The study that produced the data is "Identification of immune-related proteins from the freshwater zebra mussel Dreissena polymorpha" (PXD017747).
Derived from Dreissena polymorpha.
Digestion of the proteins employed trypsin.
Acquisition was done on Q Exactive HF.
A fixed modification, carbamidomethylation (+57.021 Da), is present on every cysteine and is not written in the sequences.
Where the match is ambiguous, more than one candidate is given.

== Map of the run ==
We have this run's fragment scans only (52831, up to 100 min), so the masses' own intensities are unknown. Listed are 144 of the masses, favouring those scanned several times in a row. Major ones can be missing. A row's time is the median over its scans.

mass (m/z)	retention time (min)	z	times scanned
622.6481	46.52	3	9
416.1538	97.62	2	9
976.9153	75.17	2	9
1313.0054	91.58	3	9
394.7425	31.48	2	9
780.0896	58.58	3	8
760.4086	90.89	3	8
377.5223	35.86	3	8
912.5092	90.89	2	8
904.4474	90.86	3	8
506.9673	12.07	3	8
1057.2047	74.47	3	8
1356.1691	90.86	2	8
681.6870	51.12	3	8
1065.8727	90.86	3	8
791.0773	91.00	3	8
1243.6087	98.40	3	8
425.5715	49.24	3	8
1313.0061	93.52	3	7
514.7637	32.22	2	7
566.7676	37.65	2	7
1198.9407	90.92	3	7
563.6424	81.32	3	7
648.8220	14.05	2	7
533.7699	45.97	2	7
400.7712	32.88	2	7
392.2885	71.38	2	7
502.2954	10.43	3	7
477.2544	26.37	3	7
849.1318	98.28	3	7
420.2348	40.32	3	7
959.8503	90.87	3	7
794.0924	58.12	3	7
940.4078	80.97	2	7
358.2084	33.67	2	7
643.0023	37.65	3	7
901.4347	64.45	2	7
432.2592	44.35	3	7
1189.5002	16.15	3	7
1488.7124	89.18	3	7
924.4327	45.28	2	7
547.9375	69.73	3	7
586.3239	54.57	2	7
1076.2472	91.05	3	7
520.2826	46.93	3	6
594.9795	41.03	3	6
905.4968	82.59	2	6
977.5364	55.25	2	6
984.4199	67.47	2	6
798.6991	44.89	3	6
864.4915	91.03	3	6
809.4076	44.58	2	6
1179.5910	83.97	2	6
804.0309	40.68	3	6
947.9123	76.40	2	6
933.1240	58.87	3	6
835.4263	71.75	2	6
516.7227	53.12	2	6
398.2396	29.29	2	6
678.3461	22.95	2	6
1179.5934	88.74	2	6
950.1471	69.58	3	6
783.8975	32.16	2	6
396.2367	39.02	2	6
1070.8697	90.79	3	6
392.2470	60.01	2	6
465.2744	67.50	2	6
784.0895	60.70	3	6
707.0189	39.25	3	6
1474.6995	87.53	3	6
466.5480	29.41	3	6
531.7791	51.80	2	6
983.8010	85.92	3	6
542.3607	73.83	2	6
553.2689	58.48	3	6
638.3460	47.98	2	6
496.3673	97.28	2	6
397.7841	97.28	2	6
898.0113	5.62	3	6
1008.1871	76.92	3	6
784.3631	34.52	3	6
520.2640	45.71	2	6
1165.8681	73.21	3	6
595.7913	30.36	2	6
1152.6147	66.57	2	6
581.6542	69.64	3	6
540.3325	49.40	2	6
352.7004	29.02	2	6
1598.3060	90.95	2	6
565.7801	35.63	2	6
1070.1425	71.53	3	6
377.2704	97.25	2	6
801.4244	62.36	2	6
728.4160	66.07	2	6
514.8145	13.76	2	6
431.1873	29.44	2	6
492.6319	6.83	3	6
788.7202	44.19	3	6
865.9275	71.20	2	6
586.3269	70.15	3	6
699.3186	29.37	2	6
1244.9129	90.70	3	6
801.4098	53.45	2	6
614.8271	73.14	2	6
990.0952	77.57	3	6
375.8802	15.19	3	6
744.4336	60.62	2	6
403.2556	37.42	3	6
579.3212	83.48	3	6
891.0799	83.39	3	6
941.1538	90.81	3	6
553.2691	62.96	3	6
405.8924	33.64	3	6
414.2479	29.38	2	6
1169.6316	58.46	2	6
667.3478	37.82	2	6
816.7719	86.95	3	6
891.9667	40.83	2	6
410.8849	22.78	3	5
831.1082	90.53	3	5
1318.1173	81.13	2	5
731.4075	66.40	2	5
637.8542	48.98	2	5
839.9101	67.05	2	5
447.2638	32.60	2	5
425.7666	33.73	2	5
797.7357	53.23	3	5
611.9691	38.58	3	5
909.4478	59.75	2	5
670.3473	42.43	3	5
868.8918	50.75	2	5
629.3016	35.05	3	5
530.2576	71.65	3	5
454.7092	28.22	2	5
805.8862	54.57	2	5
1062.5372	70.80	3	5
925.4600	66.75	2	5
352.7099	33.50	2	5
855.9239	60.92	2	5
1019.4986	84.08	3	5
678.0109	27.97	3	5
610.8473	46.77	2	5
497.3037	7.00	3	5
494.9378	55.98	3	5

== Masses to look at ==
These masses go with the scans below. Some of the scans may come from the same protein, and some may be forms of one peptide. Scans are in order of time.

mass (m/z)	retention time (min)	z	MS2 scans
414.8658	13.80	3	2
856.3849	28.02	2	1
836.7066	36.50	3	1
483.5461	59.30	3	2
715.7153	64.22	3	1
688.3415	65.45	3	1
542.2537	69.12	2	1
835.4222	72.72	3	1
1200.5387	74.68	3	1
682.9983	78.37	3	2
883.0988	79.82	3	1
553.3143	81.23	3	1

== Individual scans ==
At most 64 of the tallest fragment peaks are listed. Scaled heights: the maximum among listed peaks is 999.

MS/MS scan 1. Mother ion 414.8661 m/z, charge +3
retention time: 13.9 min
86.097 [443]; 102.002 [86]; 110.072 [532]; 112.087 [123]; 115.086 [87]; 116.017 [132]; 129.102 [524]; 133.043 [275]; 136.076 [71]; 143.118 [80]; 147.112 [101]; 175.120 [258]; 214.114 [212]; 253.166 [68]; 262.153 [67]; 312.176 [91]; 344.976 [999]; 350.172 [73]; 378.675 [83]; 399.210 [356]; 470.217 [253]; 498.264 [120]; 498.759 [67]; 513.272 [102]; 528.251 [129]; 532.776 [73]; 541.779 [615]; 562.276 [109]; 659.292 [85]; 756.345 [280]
Marked peaks: no ion series assigned
Peptide: no reliable match

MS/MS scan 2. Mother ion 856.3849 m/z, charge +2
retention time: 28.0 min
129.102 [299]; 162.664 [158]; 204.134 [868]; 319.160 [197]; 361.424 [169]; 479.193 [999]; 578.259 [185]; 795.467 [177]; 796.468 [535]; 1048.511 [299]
Marked peaks: y2 = 204.134 | y3 = 319.160 | y4 = 479.193 | y5 = 578.259 | y9 = 1048.511 | y1-18 = 129.102
Peptide: TSSECVDKNLVCDGK (prob. 90%)
Source protein: CUB domain-containing protein (DPMN_170923, A0A9D4E0A6)

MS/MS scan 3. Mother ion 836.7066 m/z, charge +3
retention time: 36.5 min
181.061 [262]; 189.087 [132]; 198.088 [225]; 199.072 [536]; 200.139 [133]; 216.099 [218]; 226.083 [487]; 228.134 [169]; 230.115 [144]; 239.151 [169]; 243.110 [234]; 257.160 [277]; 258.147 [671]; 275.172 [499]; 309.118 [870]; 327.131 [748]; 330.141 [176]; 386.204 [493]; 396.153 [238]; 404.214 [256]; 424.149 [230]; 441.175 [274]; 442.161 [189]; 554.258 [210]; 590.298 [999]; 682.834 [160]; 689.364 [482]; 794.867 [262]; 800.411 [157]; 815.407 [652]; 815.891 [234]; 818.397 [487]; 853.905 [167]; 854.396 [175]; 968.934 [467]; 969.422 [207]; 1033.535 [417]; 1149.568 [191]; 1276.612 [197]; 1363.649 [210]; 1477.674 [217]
Marked peaks: y2 = 275.172 | y3 = 404.214 | y4 = 590.298 | y5 = 689.364 | y6 = 818.397 | y8 = 1033.535 | y10 = 1276.612 | y11 = 1363.649 | y12 = 1477.674 | y14(2+) = 853.905 | y16(2+) = 968.934 | y2-18 = 257.160 | y2-17 = 258.147 | y3-18 = 386.204 | y13-17(2+) = 794.867 | b2-18 = 199.072 | b3-18 = 327.131 | b4-18 = 441.175 | b4-17 = 442.161 | b5-18 = 554.258 | a2 = 189.087 | int SQ-18 = 198.088 | int NL-28 = 200.139 | int SQ = 216.099 | int NL = 228.134 | int TQ = 230.115 | int QN = 243.110 | int SQN = 330.141
Peptide: ESQNLDDTQNSQDSKEVWEQK (prob. 99%)
Source protein: H/ACA ribonucleoprotein complex subunit 2 (DPMN_166619, A0A9D4F2F7)

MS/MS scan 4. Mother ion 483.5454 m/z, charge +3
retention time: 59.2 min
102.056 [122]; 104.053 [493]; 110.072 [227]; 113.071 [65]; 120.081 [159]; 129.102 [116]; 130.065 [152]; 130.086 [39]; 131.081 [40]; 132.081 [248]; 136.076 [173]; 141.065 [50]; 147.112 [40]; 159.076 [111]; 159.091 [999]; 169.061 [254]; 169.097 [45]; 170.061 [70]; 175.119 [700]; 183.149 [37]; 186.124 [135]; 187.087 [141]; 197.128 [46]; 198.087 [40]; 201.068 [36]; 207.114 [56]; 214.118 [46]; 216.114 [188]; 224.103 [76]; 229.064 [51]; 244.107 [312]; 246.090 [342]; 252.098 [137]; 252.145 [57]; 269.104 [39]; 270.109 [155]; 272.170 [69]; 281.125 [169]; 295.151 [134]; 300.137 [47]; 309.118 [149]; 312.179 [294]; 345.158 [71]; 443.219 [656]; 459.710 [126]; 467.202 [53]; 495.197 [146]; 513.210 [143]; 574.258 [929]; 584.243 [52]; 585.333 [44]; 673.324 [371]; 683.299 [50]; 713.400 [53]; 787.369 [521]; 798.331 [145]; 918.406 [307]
Marked peaks: y1 = 175.119 | y2 = 312.179 | y3 = 443.219 | y4 = 574.258 | y5 = 673.324 | y6 = 787.369 | y7 = 918.406 | y7(2+) = 459.710 | y2-17 = 295.151 | b2-18 = 169.061 | b3-18 = 270.109 | b5-18 = 513.210 | a1 = 102.056 | a2 = 159.076 | int NV-28 = 186.124 | int NV = 214.118 | int GW-28 = 216.114 | int GW = 244.107 | int MN = 246.090 | int MH = 269.104 | int TGW = 345.158 | immonium M = 104.053 | immonium H = 110.072 | immonium W = 159.091
Peptide: EGTGWMNVMMHR (prob. 99%)
Source protein: NADH dehydrogenase [ubiquinone] flavoprotein 1, mitochondrial (DPMN_073525, A0A9D4BZA5)

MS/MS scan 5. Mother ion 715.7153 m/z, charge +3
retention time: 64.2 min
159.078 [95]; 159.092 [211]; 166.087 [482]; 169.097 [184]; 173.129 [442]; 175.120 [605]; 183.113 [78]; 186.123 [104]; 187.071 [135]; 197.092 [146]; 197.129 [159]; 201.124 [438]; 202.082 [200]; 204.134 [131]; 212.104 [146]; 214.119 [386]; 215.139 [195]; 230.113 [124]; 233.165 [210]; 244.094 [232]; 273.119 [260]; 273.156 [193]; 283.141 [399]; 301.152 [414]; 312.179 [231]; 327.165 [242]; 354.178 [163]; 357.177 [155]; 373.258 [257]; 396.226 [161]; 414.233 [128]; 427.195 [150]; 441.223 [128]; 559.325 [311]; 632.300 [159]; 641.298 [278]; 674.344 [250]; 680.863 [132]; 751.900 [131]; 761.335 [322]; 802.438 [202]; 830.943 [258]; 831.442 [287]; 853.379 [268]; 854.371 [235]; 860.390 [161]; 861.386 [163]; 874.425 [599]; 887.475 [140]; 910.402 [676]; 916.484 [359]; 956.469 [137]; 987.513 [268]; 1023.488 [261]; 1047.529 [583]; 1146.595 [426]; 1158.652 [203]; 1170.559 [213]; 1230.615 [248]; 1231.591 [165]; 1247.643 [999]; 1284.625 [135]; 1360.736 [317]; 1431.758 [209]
Marked peaks: y1 = 175.120 | y3 = 373.258 | y5 = 559.325 | y6 = 674.344 | y7 = 802.438 | y8 = 916.484 | y9 = 1047.529 | y10 = 1146.595 | y11 = 1247.643 | y12 = 1360.736 | y12(2+) = 680.863 | y13 = 1431.758 | y14(2+) = 751.900 | y16(2+) = 830.943 | y17(2+) = 887.475 | b2 = 214.119 | b3 = 301.152 | y11-17 = 1230.615 | b2-17 = 197.092 | b3-18 = 283.141 | b4-18 = 354.178 | a2 = 186.123 | a3 = 273.156 | int SA = 159.078 | int TV-28 = 173.129 | int TV-18 = 183.113 | int DA = 187.071 | int IT-18 = 197.129 | int TV = 201.124 | int NS = 202.082 | int GTA-18 = 212.104 | int IT = 215.139 | int GTA = 230.113 | int NSA = 273.119 | y16(2+) 13C = 831.442
Peptide: VNSALGTAAITVMNKDADVVR (prob. 99%)
Source protein: NADH dehydrogenase [ubiquinone] flavoprotein 1, mitochondrial (DPMN_073525, A0A9D4BZA5)

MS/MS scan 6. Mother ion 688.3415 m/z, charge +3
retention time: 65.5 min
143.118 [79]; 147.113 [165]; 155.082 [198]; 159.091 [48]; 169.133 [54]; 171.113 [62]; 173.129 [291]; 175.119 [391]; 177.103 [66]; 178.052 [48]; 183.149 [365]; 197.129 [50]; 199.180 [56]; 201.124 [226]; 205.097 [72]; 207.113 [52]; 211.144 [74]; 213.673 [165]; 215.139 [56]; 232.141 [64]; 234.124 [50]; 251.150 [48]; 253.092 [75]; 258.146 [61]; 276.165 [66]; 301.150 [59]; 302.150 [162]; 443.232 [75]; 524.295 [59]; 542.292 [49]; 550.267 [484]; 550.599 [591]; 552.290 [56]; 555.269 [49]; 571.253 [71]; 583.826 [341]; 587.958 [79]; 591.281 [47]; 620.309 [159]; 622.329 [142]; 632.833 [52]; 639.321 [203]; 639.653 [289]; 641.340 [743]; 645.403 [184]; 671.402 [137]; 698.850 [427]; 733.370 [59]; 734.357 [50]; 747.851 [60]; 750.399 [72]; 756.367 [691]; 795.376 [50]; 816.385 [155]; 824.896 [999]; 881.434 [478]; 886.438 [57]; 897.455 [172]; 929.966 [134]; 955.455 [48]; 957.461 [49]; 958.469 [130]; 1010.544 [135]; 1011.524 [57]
Marked peaks: y1 = 175.119 | y2 = 232.141 | y5 = 622.329 | y6 = 750.399 | y7 = 897.455 | y8 = 1010.544 | y9(2+) = 583.826 | y10(2+) = 641.340 | y11(2+) = 698.850 | y12(2+) = 756.367 | y13(2+) = 824.896 | y14(2+) = 881.434 | y14(3+) = 587.958 | y15(2+) = 929.966 | y15(3+) = 620.309 | y16(2+) = 958.469 | y16(3+) = 639.321 | b2 = 205.097 | b3 = 302.150 | b5 = 552.290 | y6-17 = 733.370 | y10-17(2+) = 632.833 | y12-17(2+) = 747.851 | y13-17(2+) = 816.385 | a2 = 177.103 | a5 = 524.295 | int GP = 155.082 | int PL-28 = 183.149 | int PL = 211.144 | int LH = 251.150 | int HD = 253.092 | y16(3+) 13C = 639.653
Peptide: FGPLHDDDRIFQNLYGR (prob. 99%)
Source protein: NADH dehydrogenase [ubiquinone] flavoprotein 1, mitochondrial (DPMN_073525, A0A9D4BZA5)

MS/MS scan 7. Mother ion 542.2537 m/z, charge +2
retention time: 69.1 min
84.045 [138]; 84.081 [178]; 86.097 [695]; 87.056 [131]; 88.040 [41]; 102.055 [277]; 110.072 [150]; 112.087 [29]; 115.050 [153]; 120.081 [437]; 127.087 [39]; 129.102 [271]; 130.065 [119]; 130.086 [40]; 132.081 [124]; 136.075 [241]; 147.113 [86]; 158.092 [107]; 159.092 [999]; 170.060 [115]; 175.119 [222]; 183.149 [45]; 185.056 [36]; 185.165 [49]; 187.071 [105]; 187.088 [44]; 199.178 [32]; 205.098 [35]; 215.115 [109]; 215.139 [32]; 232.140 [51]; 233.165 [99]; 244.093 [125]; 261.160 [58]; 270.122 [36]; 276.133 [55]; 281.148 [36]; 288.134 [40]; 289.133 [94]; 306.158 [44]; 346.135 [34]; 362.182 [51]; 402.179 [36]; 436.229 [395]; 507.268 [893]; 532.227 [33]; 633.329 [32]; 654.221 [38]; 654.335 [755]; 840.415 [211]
Marked peaks: y1 = 175.119 | y2 = 232.140 | y4 = 436.229 | y5 = 507.268 | y6 = 654.335 | y7 = 840.415 | b2 = 115.050 | b3 = 244.093 | y1-17 = 158.092 | y2-17 = 215.115 | y3-17 = 362.182 | a2 = 87.056 | int GE = 187.071 | int GF = 205.098 | int FAG = 276.133 | immonium E-18 = 84.045 | immonium E = 102.055 | immonium R-17 = 112.087 | immonium F = 120.081 | immonium W = 159.092
Peptide: GGEWFAGFGR (prob. 99%)
Source protein: NADH dehydrogenase [ubiquinone] flavoprotein 1, mitochondrial (DPMN_073525, A0A9D4BZA5)

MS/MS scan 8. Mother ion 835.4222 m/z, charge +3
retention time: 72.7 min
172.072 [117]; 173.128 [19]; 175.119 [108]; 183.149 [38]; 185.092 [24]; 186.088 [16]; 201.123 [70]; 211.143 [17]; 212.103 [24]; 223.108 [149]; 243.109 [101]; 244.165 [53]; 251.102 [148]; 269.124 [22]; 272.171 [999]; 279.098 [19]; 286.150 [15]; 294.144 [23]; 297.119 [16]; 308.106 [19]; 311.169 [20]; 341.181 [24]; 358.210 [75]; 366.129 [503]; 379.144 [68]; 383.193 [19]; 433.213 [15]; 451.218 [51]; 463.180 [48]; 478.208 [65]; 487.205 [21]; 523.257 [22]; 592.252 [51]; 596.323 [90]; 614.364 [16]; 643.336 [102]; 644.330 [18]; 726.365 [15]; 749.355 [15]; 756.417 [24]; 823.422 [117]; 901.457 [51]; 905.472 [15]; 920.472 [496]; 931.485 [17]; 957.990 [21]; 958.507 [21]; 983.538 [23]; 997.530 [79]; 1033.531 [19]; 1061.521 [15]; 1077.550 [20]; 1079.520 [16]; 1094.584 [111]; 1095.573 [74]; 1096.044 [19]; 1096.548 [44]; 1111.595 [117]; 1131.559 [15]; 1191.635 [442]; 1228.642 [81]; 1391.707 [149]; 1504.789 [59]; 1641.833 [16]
Marked peaks: y1 = 175.119 | y5 = 643.336 | y6 = 756.417 | y8 = 983.538 | y11 = 1228.642 | y12 = 1391.707 | y13 = 1504.789 | y14 = 1641.833 | y17(2+) = 957.990 | y19(2+) = 1096.044 | y20(2+) = 1131.559 | b2 = 172.072 | b3 = 243.109 | y3-17 = 358.210 | b4-17 = 297.119 | y19(2+) 13C = 1096.548
Peptide: GNAAFETATHIYGSTNLIHMISR (prob. 90%)
Source protein: Uncharacterized protein (DPMN_041224, A0A9D4CWU0)
Another precursor seems to contribute: SYDIPPPALELSDPR [z=2] - b2 = 251.102 | y2 = 272.171 | b3 = 366.129 | y9 = 997.530 | y10 = 1094.584 | y11 = 1191.635

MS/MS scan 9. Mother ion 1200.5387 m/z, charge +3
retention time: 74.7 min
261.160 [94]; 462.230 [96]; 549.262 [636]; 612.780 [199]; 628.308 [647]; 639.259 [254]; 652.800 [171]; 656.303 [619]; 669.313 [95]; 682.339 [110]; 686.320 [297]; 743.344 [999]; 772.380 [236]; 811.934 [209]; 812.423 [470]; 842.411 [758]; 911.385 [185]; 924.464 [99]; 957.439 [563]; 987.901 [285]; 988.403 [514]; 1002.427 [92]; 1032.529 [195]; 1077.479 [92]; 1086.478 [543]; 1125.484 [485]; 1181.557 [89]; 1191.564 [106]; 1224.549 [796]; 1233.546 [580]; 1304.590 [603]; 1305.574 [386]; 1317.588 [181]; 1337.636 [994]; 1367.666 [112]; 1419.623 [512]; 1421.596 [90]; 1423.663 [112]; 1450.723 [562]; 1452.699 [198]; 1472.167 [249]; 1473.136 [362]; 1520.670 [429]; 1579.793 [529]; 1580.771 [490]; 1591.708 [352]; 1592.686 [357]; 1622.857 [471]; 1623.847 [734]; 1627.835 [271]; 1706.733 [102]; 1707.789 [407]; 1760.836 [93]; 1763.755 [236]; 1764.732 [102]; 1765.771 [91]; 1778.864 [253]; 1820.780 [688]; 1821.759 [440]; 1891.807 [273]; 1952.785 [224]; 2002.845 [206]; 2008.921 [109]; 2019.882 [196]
Marked peaks: y4 = 462.230 | y5 = 549.262 | y6 = 686.320 | y7 = 743.344 | y8 = 842.411 | y9 = 957.439 | y10 = 1086.478 | y11 = 1233.546 | y12 = 1304.590 | y12(2+) = 652.800 | y13 = 1419.623 | y14 = 1520.670 | y15 = 1591.708 | y16 = 1706.733 | y17 = 1763.755 | y18 = 1820.780 | y19 = 1891.807 | y20 = 2019.882 | y28(2+) = 1423.663 | y29(2+) = 1472.167 | b2 = 261.160 | b5 = 656.303 | b10 = 1125.484 | b11 = 1224.549 | b11(2+) = 612.780 | b12 = 1337.636 | b12(2+) = 669.313 | b13 = 1450.723 | b16 = 1778.864 | y20-17 = 2002.845 | b16-18 = 1760.836 | a5 = 628.308
Peptide: FLEEHPGGEEVLLEQAGGDATDAFEDVGHSTDAR picked at isotope +1 (prob. 90%)
Source protein: Cytochrome b5 (DPMN_174108, A0A9D4IHK1)

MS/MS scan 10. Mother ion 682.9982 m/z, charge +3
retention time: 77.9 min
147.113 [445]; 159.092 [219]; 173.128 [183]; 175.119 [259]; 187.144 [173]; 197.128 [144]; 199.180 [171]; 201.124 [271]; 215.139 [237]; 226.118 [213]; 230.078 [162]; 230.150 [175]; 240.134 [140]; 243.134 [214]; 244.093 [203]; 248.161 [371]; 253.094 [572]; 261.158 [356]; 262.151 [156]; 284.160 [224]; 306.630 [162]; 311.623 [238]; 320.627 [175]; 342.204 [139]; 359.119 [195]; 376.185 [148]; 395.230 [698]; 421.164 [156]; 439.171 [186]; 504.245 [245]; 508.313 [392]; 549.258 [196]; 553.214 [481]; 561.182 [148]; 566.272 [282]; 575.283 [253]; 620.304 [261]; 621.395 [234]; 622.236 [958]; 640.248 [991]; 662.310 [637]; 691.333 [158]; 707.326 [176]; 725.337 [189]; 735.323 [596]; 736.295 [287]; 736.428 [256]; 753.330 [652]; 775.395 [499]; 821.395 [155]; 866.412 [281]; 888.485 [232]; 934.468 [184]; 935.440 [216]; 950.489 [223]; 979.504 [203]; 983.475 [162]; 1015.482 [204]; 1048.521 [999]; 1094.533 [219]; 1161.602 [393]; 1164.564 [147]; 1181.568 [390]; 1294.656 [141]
Marked peaks: y1 = 147.113 | y2 = 248.161 | y3 = 395.230 | y4 = 508.313 | y5 = 621.395 | y6 = 736.428 | y8 = 979.504 | y9 = 1094.533 | y10 = 1181.568 | y11 = 1294.656 | b2 = 253.094 | b3 = 439.171 | b4 = 553.214 | b5 = 640.248 | b5(2+) = 320.627 | b6 = 753.330 | b7 = 866.412 | y2-18 = 230.150 | y10-17 = 1164.564 | b3-18 = 421.164 | b5-18 = 622.236 | b5-18(2+) = 311.623 | b6-18 = 735.323 | b6-17 = 736.295 | b8-18 = 935.440 | a6 = 725.337 | int SL-28 = 173.128 | int SL = 201.124 | int DN = 230.078 | int NE = 244.093 | int DLL = 342.204 | int DNE = 359.119 | immonium W = 159.092
Peptide: HDWNSLLSDNEDLLFTK (prob. 99%)
Source protein: Uncharacterized protein (DPMN_041224, A0A9D4CWU0)
Another precursor seems to contribute: IEWHPSALNILLSAGADNK [z=3] - b2 = 243.134 | y2 = 261.158 | y3 = 376.185 | y5 = 504.245 | b4 = 566.272 | y7 = 662.310 | y8 = 775.395 | b7 = 821.395 | y9 = 888.485 | b9 = 1048.521 | b10 = 1161.602

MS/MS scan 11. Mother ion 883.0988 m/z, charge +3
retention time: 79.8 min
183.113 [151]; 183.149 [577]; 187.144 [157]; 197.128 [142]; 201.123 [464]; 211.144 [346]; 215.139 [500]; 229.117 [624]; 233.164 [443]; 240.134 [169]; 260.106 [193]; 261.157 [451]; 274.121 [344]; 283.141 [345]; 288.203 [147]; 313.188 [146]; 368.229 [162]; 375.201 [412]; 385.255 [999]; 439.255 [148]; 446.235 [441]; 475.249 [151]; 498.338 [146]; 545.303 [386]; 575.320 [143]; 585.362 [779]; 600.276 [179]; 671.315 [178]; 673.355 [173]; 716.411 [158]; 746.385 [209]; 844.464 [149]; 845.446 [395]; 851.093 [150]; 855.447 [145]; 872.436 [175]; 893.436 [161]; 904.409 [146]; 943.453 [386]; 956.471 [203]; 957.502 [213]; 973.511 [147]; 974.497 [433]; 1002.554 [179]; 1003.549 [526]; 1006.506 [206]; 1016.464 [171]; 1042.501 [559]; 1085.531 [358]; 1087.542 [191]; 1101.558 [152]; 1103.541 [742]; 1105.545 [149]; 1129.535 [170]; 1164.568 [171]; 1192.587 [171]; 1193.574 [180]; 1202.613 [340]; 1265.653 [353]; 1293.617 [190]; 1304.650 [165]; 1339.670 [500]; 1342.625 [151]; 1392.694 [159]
Marked peaks: y2 = 288.203 | y3 = 385.255 | y4 = 498.338 | y5 = 585.362 | y6 = 716.411 | y7 = 845.446 | y8 = 974.497 | y9 = 1103.541 | y10 = 1202.613 | b2 = 261.157 | b3 = 375.201 | b5 = 575.320 | b9 = 973.511 | b10 = 1087.542 | y3-17 = 368.229 | y9-18 = 1085.531 | b9-17 = 956.471 | a2 = 233.164
Peptide: LFNISGQVNNPCTVEEEMSIPLR (prob. 99%)
Source protein: NADH dehydrogenase [ubiquinone] flavoprotein 1, mitochondrial (DPMN_073525, A0A9D4BZA5)

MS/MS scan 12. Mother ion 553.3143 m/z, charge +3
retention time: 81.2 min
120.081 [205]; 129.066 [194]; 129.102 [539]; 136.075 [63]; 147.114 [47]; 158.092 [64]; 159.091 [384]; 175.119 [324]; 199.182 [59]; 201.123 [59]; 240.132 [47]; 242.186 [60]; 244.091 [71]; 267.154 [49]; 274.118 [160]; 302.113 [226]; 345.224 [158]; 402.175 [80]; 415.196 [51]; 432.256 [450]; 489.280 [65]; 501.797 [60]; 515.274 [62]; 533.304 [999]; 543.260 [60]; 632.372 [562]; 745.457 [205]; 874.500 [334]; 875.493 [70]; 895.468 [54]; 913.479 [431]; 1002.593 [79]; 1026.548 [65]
Marked peaks: y1 = 175.119 | y3 = 345.224 | y4 = 432.256 | y5 = 533.304 | y5(2+) = 267.154 | y6 = 632.372 | y7 = 745.457 | y8 = 874.500 | y9 = 1002.593 | y9(2+) = 501.797 | b2 = 129.066 | b3 = 244.091 | b5 = 543.260 | b8 = 913.479 | b9 = 1026.548 | y1-17 = 158.092 | b8-18 = 895.468 | int VT = 201.123 | int LK = 242.186 | int DW-28 = 274.118 | int DW = 302.113 | int DWI = 415.196 | immonium W = 159.091
Peptide: GADWILKEIVTSGLR (prob. 99%)
Source protein: NADH dehydrogenase [ubiquinone] flavoprotein 1, mitochondrial (DPMN_073525, A0A9D4BZA5)

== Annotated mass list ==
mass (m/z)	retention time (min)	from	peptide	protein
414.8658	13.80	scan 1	unknown	-
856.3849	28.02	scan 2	TSSECVDKNLVCDGK	CUB domain-containing protein (A0A9D4E0A6)
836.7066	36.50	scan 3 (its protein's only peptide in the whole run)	ESQNLDDTQNSQDSKEVWEQK	H/ACA ribonucleoprotein complex subunit 2 (A0A9D4F2F7) (rests on one peptide)
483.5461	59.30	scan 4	EGTGWMNVMMHR	NADH dehydrogenase [ubiquinone] flavoprotein 1, mitochondrial (A0A9D4BZA5)
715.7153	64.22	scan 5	VNSALGTAAITVMNKDADVVR	NADH dehydrogenase [ubiquinone] flavoprotein 1, mitochondrial (A0A9D4BZA5)
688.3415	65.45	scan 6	FGPLHDDDRIFQNLYGR	NADH dehydrogenase [ubiquinone] flavoprotein 1, mitochondrial (A0A9D4BZA5)
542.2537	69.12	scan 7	GGEWFAGFGR	NADH dehydrogenase [ubiquinone] flavoprotein 1, mitochondrial (A0A9D4BZA5)
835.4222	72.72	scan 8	GNAAFETATHIYGSTNLIHMISR	Uncharacterized protein (A0A9D4CWU0)
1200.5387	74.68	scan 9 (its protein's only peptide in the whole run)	FLEEHPGGEEVLLEQAGGDATDAFEDVGHSTDAR picked at isotope +1	Cytochrome b5 (A0A9D4IHK1) (rests on one peptide)
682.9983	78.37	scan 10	HDWNSLLSDNEDLLFTK	Uncharacterized protein (A0A9D4CWU0)
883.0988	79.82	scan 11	LFNISGQVNNPCTVEEEMSIPLR	NADH dehydrogenase [ubiquinone] flavoprotein 1, mitochondrial (A0A9D4BZA5)
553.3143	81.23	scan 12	GADWILKEIVTSGLR	NADH dehydrogenase [ubiquinone] flavoprotein 1, mitochondrial (A0A9D4BZA5)

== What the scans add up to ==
- Scans 4, 5, 6, 7, 11 and 12: 6 peptides of NADH dehydrogenase [ubiquinone] flavoprotein 1, mitochondrial (DPMN_073525, A0A9D4BZA5). These scans cover residues 3-19, 43-57, 230-239, 247-269, 317-337 and 359-370 of its 432 residues.
- Scans 8 and 10: 2 peptides of Uncharacterized protein (DPMN_041224, A0A9D4CWU0). These scans cover residues 88-104 and 213-235 of its 250 residues.